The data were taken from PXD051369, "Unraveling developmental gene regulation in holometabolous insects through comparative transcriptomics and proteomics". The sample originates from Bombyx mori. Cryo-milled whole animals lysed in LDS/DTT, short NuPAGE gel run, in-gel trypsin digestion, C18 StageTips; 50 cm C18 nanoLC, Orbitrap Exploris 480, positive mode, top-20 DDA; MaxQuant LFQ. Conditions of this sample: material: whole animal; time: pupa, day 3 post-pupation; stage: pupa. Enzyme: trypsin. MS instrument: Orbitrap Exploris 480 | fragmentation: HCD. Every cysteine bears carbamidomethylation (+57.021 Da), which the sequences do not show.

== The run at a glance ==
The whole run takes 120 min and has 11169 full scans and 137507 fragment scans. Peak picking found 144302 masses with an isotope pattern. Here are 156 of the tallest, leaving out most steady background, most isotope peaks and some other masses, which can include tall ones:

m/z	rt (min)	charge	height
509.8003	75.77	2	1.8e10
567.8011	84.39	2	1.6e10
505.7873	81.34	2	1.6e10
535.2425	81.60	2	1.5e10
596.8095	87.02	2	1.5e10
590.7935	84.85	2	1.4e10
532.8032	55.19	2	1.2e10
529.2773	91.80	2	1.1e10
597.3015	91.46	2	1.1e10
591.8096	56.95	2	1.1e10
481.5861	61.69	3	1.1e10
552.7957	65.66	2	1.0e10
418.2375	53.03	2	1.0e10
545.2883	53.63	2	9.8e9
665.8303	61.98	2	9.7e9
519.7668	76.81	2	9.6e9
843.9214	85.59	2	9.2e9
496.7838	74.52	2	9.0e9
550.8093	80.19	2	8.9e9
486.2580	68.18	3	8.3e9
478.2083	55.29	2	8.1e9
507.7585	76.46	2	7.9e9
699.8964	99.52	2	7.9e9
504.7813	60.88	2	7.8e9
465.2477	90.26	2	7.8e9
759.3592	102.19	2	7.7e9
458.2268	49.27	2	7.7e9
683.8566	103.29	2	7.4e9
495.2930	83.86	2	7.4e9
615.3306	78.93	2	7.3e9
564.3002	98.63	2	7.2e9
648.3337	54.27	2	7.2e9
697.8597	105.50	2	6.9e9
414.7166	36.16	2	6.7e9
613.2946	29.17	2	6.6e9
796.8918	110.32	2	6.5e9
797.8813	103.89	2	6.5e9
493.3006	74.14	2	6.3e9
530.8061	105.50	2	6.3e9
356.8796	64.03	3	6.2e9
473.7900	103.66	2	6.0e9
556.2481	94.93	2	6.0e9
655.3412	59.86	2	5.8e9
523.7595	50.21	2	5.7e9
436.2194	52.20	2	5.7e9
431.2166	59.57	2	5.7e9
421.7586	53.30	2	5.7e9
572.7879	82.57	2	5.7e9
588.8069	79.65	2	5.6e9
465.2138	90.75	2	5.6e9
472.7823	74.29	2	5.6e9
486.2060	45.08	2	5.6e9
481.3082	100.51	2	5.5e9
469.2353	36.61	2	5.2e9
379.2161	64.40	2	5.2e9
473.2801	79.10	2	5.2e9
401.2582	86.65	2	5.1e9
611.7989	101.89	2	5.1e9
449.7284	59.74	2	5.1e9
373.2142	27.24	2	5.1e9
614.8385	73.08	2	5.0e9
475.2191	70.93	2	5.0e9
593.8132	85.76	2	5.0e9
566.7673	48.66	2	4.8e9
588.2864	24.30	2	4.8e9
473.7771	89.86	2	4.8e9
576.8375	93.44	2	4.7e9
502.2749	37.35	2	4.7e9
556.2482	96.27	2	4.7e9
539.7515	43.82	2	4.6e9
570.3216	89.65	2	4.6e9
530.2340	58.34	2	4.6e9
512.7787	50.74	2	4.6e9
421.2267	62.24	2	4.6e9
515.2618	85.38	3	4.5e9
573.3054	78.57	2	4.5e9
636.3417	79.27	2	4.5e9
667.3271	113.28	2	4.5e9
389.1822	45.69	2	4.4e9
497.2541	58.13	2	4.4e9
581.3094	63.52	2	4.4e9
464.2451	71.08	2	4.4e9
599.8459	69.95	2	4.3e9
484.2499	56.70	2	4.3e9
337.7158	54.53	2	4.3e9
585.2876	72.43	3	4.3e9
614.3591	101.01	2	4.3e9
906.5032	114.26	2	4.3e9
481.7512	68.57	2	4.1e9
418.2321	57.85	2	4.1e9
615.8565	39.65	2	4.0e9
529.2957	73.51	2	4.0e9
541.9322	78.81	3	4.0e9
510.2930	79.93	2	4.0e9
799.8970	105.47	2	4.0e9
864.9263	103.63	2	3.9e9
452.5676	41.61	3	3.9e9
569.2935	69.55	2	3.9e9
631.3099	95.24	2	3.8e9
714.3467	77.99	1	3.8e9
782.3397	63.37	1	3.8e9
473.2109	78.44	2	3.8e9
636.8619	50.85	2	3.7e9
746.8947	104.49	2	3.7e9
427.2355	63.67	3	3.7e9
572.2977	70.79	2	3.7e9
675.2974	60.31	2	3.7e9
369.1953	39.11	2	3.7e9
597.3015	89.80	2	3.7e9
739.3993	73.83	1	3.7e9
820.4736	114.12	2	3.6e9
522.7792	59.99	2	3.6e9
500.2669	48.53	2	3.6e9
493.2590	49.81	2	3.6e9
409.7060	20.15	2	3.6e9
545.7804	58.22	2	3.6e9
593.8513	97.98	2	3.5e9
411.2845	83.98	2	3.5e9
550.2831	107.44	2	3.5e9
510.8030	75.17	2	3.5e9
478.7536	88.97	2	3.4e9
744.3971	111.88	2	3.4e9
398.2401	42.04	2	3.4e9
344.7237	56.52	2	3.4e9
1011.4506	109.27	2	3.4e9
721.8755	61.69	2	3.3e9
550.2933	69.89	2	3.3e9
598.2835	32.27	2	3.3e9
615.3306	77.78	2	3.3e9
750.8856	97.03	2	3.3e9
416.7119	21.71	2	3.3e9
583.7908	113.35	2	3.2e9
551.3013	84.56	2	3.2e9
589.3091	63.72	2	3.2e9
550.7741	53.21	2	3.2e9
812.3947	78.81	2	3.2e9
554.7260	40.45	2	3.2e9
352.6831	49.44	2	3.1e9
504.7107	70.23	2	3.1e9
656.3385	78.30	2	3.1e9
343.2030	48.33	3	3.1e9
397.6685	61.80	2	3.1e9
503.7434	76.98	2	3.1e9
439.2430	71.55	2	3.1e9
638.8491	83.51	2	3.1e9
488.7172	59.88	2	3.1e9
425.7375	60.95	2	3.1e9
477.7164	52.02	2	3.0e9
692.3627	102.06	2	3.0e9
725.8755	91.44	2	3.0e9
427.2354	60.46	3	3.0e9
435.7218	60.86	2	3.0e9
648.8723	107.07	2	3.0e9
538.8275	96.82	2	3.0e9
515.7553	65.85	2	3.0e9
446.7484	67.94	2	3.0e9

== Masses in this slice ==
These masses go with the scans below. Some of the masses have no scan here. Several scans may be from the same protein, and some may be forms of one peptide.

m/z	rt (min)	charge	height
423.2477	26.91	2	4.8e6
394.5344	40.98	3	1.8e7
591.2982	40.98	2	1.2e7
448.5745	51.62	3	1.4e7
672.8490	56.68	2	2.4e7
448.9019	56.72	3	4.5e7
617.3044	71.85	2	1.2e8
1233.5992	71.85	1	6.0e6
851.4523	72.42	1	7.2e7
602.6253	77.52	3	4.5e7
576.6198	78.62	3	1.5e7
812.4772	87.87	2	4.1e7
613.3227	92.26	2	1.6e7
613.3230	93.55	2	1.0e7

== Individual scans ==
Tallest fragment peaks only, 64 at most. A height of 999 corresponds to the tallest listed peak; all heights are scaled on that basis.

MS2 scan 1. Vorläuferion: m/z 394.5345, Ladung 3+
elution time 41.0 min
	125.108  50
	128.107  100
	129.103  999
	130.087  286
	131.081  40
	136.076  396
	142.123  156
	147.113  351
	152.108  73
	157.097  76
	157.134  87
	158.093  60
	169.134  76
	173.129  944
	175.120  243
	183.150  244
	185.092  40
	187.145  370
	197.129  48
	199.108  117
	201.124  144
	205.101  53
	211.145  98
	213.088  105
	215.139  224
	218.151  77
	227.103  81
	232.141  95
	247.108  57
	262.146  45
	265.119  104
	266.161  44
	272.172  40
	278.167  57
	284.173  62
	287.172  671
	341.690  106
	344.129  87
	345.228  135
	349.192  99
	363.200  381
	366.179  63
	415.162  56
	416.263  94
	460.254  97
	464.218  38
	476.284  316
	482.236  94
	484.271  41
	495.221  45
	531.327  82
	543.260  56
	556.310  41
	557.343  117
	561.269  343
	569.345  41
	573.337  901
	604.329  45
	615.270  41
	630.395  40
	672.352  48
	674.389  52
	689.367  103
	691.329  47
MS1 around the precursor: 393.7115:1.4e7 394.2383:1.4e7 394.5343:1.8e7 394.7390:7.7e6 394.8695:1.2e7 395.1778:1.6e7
Possible sequences: {"SIEYKPDMAK": 0.99}
What each peak is:
mz,ion
129.103,y1-H2O
130.087,y1-NH3
136.076,Y immonium
147.113,y1
173.129,a2
201.124,b2
218.151,y2
344.129,int PDM
349.192,y3
464.218,y4
482.236,y8-H2O 2+
543.260,y5-H2O
561.269,y5
689.367,y6

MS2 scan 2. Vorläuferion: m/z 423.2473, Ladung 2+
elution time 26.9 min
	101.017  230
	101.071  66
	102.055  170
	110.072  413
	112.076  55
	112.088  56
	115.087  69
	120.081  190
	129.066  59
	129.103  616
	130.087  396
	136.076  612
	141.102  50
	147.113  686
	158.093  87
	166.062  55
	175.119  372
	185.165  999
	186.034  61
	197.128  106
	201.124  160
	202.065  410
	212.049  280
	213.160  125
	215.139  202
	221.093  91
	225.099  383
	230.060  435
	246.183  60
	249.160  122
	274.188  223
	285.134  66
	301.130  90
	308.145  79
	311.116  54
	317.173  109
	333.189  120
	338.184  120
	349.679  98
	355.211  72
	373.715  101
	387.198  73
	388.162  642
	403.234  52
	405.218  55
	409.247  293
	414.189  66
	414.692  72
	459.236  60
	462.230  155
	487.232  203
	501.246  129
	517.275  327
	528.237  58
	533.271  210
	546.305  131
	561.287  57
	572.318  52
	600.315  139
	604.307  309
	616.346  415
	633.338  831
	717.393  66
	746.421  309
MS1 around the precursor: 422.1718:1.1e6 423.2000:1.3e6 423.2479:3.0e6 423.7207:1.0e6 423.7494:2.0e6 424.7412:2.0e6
Possible sequences: {"VISHYVK": 0.99}
What each peak is:
mz,ion
110.072,H immonium
129.103,y1-H2O
130.087,y1-NH3
136.076,Y immonium
147.113,y1
185.165,a2
213.160,b2
246.183,y2
317.173,y5 2+
338.184,int ISH
373.715,y6 2+
388.162,int SHY
409.247,y3
487.232,int SHYV
501.246,int ISHY
546.305,y4
572.318,a5
600.315,b5
633.338,y5
746.421,y6

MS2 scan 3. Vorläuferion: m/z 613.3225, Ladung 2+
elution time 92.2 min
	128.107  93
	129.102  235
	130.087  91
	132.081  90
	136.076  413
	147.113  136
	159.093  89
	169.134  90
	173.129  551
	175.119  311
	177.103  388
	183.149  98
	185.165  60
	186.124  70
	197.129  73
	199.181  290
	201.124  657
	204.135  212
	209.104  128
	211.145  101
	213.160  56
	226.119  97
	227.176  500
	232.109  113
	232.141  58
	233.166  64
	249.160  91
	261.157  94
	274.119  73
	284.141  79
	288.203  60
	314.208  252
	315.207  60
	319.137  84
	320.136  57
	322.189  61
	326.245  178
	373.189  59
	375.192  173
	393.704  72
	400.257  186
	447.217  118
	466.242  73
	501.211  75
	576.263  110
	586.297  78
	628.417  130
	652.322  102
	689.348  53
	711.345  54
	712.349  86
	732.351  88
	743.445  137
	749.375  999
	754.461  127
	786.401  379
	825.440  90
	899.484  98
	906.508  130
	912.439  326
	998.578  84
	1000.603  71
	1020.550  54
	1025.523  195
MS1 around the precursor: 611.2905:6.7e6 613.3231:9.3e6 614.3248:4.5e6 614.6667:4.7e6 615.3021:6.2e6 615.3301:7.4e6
Possible sequences: {"SLLYPWYQR": 0.99}
What each peak is:
mz,ion
136.076,Y immonium
159.093,W immonium
173.129,a2
175.119,y1
199.181,int LL-CO
201.124,b2
227.176,int LL
284.141,int PW
314.208,b3
375.192,y5 2+
466.242,y3
652.322,y4
732.351,y5-NH3
749.375,y5
912.439,y6
1025.523,y7

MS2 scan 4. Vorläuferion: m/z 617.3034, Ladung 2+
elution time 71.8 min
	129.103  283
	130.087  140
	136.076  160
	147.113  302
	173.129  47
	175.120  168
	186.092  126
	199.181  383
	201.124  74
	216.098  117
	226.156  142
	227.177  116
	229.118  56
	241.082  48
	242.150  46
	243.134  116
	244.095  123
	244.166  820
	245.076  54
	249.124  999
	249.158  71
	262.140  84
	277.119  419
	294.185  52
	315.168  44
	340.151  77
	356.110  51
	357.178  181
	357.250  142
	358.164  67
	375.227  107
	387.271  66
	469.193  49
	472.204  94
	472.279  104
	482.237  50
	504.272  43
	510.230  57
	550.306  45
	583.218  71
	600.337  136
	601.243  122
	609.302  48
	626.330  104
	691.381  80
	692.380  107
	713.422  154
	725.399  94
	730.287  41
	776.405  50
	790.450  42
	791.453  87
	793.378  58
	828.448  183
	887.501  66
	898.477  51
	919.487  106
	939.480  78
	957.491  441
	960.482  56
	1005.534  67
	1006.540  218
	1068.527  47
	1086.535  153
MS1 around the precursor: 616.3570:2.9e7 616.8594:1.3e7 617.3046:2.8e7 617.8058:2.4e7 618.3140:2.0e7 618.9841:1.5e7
Possible sequences: {"FEEDLQDLPK": 0.99}
What each peak is:
mz,ion
129.103,y1-H2O
130.087,y1-NH3
147.113,y1
201.124,int DL-CO
216.098,int QD-CO
226.156,y2-H2O
229.118,int DL
242.150,int LQ
244.095,int QD
244.166,y2
245.076,int ED
249.124,a2
277.119,b2
340.151,int EDL-H2O
357.178,int DLQ
357.250,y3
358.164,int EDL
472.204,int DLQD
472.279,y4
600.337,y5
713.422,y6
828.448,y7
939.480,y8-H2O
957.491,y8
1068.527,y9-H2O
1086.535,y9
Another precursor seems to contribute: DSLGHVGFQFK (2+, m/z 617.82): b5 510.230, b6 609.302, y5 626.330, y6 725.399, y8 919.487

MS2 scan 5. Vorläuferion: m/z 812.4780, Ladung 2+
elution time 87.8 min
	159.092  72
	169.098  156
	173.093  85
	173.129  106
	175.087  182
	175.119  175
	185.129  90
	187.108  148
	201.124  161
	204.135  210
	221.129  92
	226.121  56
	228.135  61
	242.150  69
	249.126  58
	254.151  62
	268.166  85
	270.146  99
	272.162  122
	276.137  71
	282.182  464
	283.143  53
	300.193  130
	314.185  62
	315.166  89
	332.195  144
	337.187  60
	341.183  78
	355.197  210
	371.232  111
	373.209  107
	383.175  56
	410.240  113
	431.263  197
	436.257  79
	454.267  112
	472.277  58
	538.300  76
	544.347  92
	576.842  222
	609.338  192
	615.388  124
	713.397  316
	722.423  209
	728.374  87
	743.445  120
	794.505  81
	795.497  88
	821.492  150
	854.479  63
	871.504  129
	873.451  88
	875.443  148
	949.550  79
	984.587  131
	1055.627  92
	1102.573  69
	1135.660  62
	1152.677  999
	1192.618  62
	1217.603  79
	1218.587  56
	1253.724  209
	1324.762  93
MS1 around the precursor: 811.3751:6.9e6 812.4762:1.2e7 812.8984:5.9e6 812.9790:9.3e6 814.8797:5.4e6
Possible sequences: {"VSLATPALQQAIVQGK": 0.99}
What each peak is:
mz,ion
169.098,b2-H2O
173.093,int AT
173.129,int SL-CO
185.129,int LA
187.108,b2
201.124,int SL
204.135,y2
228.135,int VQ
242.150,int LQ
254.151,int SLA-H2O
270.146,int ATP
272.162,int SLA
282.182,b3-H2O
300.193,b3
314.185,y3-H2O
315.166,y3-NH3
332.195,y3
341.183,int ATPA
371.232,b4
373.209,int SLAT
410.240,int PALQ
431.263,y4
436.257,y8 2+
454.267,b5-H2O
472.277,b5
538.300,int PALQQ
544.347,y5
576.842,y11 2+
609.338,int PALQQA
615.388,y6
743.445,y7
854.479,y8-NH3
871.504,y8
984.587,y9
1055.627,y10
1135.660,y11-NH3
1152.677,y11
1253.724,y12
1324.762,y13

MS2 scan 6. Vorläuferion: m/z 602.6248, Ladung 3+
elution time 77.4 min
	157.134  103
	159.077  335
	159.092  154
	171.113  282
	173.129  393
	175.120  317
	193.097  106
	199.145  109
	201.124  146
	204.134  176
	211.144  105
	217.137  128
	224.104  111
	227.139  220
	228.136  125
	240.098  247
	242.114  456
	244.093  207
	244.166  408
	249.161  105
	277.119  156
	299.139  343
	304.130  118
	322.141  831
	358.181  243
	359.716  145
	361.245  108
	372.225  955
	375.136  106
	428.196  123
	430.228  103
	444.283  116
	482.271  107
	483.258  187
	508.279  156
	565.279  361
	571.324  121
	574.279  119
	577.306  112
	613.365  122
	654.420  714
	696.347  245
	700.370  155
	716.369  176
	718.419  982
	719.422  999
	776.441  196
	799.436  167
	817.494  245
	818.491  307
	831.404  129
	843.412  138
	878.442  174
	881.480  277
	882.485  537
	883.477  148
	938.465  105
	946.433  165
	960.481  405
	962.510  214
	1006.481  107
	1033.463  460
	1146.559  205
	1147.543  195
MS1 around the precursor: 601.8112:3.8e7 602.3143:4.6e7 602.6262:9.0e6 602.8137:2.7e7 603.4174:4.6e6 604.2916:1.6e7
Possible sequences: {"VALNEMLSDDSYYKR at M+2": 0.75, "VALN[+0.9840]EMLSDDSYYKR at M+1": 0.15}
The 1 Da shift has two readings: isotope or deamidation.
What each peak is (first sequence):
mz,ion
171.113,b2
175.120,y1
716.369,y5
831.404,y6
946.433,y7
1033.463,y8

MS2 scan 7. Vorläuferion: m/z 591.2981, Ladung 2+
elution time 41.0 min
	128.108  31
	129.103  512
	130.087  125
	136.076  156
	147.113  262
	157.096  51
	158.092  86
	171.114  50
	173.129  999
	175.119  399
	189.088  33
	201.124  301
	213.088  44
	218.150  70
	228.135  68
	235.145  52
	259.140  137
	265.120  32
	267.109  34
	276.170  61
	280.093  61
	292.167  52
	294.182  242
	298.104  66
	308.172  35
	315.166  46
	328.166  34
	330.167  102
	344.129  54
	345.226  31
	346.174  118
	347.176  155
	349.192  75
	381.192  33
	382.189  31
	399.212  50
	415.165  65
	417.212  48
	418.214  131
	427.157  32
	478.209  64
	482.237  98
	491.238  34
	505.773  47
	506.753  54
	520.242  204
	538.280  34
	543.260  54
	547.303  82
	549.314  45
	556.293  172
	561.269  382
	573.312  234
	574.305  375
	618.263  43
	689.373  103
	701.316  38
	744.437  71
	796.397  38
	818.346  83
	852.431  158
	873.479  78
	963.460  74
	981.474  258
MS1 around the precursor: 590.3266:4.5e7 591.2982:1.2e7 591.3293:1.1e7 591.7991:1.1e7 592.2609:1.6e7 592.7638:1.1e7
The same neutral mass as scan 1, in a different charge state and at about the same time. Recurring here: that scan's b2, y1, y2, y3, y5 and y6.
Possible sequences: {"SIEYKPDMAK": 0.99}
What each peak is:
mz,ion
129.103,y1-H2O
130.087,y1-NH3
136.076,Y immonium
147.113,y1
173.129,a2
201.124,b2
213.088,int PD
218.150,y2
292.167,int YK
330.167,b3
344.129,int PDM
349.192,y3
415.165,int PDMA
482.237,y8-H2O 2+
491.238,y8 2+
543.260,y5-H2O
561.269,y5
689.373,y6
852.431,y7
963.460,y8-H2O
981.474,y8

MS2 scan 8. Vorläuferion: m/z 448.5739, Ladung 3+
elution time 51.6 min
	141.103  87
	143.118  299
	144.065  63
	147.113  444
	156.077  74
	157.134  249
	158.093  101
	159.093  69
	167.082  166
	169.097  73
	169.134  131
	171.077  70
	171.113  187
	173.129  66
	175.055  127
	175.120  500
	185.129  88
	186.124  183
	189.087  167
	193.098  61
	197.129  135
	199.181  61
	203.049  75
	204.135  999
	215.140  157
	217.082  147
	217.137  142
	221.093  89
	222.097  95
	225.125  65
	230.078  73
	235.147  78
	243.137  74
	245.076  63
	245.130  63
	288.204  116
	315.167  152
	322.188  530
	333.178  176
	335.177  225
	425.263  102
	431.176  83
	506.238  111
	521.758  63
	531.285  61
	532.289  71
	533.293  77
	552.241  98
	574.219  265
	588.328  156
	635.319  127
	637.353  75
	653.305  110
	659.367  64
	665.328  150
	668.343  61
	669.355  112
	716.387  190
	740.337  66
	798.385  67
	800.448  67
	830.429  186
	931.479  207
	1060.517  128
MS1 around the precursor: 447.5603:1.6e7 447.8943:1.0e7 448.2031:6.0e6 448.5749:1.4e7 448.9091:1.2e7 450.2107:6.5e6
Possible sequences: {"VAIETNGAYHLR": 0.99}
What each peak is:
mz,ion
143.118,a2
158.093,y1-NH3
171.113,b2
175.120,y1
288.204,y2
425.263,y3
521.758,y9-H2O 2+
588.328,y4
659.367,y5
716.387,y6
830.429,y7
931.479,y8
1060.517,y9

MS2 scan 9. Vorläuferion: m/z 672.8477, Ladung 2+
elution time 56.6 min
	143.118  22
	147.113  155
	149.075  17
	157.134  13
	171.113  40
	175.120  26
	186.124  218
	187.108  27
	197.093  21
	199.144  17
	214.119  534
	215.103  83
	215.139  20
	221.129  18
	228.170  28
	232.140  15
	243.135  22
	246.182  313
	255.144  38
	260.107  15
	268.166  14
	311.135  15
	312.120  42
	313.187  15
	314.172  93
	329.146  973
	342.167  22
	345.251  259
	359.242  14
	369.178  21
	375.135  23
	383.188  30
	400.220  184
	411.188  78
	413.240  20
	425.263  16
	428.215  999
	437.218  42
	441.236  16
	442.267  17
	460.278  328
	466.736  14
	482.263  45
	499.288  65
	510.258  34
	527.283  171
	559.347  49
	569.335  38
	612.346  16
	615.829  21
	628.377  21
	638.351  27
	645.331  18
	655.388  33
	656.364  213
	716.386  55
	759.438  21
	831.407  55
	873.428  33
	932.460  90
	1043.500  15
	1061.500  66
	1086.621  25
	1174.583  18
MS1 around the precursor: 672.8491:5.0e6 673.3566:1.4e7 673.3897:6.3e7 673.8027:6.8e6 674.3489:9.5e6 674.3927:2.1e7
Compared with scan 8, the neutral mass is about 0.98 Da heavier. Recurring here: scan 8's b2, y1, y3 and y6. Moved by the same mass: that scan's y7 to 831.407, y8 to 932.460, y9 to 1061.500.
Possible sequences: {"VAIETN[+0.9840]GAYHLR": 0.90}
What each peak is:
mz,ion
143.118,a2
171.113,b2
175.120,y1
413.240,b4
425.263,y3
466.736,y8 2+
716.386,y6
831.407,y7
932.460,y8
1043.500,y9-H2O
1061.500,y9
1174.583,y10

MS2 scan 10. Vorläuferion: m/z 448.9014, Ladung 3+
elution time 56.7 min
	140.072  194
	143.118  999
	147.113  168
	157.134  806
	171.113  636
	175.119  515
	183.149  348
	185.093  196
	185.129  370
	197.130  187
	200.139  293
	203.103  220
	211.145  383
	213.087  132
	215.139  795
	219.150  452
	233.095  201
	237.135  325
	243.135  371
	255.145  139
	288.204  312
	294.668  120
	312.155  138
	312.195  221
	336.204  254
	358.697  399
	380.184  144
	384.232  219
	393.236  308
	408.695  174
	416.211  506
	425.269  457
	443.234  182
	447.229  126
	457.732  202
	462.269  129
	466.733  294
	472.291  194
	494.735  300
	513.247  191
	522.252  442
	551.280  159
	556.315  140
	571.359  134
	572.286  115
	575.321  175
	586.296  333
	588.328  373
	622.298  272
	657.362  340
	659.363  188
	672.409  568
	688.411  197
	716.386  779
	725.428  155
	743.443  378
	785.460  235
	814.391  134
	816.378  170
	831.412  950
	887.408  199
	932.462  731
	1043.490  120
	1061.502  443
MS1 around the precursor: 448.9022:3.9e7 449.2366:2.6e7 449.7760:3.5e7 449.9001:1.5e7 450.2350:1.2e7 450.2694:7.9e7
The same neutral mass as scan 9, at another charge and at about the same time. Recurring here: scan 9's b2, y1, y6, y7, y8, y8 2+ and y9.
Possible sequences: {"VAIETN[+0.9840]GAYHLR": 0.99}
What each peak is:
mz,ion
143.118,a2
157.134,int AI-CO
171.113,b2
175.119,y1
185.129,int AI
215.139,int IE-CO
243.135,int IE
288.204,y2
294.668,y4 2+
358.697,y6 2+
416.211,y7 2+
457.732,y8-H2O 2+
466.733,y8 2+
522.252,y9-H2O 2+
588.328,y4
659.363,y5
716.386,y6
814.391,y7-NH3
831.412,y7
932.462,y8
1043.490,y9-H2O
1061.502,y9

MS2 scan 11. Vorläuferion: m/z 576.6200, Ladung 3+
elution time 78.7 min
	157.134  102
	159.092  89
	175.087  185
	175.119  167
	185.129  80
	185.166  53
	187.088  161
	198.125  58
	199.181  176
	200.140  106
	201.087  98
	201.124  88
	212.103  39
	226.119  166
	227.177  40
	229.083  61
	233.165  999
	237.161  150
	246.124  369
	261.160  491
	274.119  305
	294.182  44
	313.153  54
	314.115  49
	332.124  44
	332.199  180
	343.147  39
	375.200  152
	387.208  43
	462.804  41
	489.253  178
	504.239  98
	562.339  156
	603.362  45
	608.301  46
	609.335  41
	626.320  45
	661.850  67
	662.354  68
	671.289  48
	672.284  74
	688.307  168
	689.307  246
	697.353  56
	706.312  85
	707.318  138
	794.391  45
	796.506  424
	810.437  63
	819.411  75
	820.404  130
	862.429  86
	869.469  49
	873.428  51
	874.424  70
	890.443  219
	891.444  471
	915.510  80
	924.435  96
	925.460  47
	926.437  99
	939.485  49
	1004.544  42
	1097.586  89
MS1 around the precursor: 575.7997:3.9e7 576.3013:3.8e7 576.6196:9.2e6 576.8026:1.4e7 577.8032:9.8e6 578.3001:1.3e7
Possible sequences: {"SWMPQSSILAHPNMK at M+1": 0.98}
What each peak is:
mz,ion
159.092,W immonium
246.124,a2
274.119,b2
489.253,y4
626.320,y5
661.850,y12 2+
662.354,y12 2+ isotope
697.353,y6
810.437,y7
820.404,y14 2+
1097.586,y10

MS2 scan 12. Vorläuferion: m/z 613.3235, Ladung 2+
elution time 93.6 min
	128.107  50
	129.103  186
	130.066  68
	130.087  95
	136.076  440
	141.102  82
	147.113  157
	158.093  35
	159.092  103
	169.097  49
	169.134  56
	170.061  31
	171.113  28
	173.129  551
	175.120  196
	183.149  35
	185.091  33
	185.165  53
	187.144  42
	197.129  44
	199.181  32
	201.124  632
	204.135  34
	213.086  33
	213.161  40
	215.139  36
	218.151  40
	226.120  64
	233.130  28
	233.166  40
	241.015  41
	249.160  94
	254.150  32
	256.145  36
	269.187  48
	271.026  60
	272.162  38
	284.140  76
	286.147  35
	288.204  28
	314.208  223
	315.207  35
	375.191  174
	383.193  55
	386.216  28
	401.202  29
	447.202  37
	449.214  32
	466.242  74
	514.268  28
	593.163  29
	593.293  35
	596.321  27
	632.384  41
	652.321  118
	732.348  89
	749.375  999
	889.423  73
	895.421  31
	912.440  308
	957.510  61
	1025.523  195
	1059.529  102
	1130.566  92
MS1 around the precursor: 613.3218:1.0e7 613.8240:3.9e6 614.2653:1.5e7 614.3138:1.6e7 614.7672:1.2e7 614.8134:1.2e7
Same precursor as scan 3. The peaks in common include scan 3's b3, y1, y3, y4, y5, y5 2+, y6 and y7.
Possible sequences: {"SLLYPWYQR": 0.99}
What each peak is:
mz,ion
136.076,Y immonium
158.093,y1-NH3
159.092,W immonium
173.129,a2
175.120,y1
201.124,b2
256.145,int PW-CO
284.140,int PW
314.208,b3
375.191,y5 2+
447.202,int YPW
449.214,y3-NH3
466.242,y3
652.321,y4
732.348,y5-NH3
749.375,y5
895.421,y6-NH3
912.440,y6
1025.523,y7

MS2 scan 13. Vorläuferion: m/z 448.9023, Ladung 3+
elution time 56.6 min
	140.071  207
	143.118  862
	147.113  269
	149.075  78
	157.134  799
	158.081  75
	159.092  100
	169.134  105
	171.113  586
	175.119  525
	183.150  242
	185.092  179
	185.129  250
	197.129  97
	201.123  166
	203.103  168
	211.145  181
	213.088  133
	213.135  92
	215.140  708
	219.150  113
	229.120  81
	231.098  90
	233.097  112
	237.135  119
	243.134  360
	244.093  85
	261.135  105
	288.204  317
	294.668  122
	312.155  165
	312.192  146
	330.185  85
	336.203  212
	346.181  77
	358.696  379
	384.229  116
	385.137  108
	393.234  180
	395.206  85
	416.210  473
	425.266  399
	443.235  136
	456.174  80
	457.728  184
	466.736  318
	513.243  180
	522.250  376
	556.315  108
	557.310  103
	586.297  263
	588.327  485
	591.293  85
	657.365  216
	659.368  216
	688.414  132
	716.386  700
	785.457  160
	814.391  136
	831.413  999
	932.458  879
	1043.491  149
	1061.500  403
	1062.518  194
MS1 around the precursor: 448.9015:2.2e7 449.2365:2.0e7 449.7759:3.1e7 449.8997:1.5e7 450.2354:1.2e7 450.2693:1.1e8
The same precursor as scan 10 and at about the same time. Shared peaks include scan 10's y5, y6, y6 2+, y7, y7 2+, y8, y8 2+ and y9.
Possible sequences: {"VAIETN[+0.9840]GAYHLR": 0.99}
What each peak is:
mz,ion
143.118,a2
157.134,int AI-CO
171.113,b2
175.119,y1
185.129,int AI
203.103,int ET-CO
213.088,int ET-H2O
213.135,y3 2+
215.140,int IE-CO
231.098,int ET
243.134,int IE
244.093,int N[+0.9840]GA
288.204,y2
294.668,y4 2+
330.185,y5 2+
358.696,y6 2+
416.210,y7 2+
425.266,y3
457.728,y8-H2O 2+
466.736,y8 2+
522.250,y9-H2O 2+
588.327,y4
659.368,y5
716.386,y6
814.391,y7-NH3
831.413,y7
932.458,y8
1043.491,y9-H2O
1061.500,y9

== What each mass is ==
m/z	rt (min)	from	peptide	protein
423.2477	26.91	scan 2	VISHYVK	UGT41A1
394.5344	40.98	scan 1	SIEYKPDMAK	UGT41A1
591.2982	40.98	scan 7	SIEYKPDMAK	UGT41A1
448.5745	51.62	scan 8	VAIETNGAYHLR	UGT41A1
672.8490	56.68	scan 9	VAIETN[+0.9840]GAYHLR	UGT41A1
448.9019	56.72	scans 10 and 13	VAIETN[+0.9840]GAYHLR	UGT41A1
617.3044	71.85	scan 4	FEEDLQDLPK	UGT41A1
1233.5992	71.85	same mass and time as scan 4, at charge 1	FEEDLQDLPK	UGT41A1
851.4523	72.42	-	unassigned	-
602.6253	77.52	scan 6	VALNEMLSDDSYYKR at M+2 (uncertain)	UGT41A1
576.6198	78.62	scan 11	SWMPQSSILAHPNMK at M+1	UGT41A1
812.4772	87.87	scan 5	VSLATPALQQAIVQGK	UGT41A1
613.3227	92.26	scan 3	SLLYPWYQR	UGT41A1
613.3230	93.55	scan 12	SLLYPWYQR	UGT41A1

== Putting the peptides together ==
- Scans 1, 2, 3, 4, 5, 6, 7, 8, 9, 10, 11, 12 and 13: 8 peptides of UDP-glucuronosyltransferase (UGT41A1, G9LPV2). These scans cover residues 106-121, 325-334, 340-354, 399-408, 412-426, 444-462 and 465-473 of its 518 residues.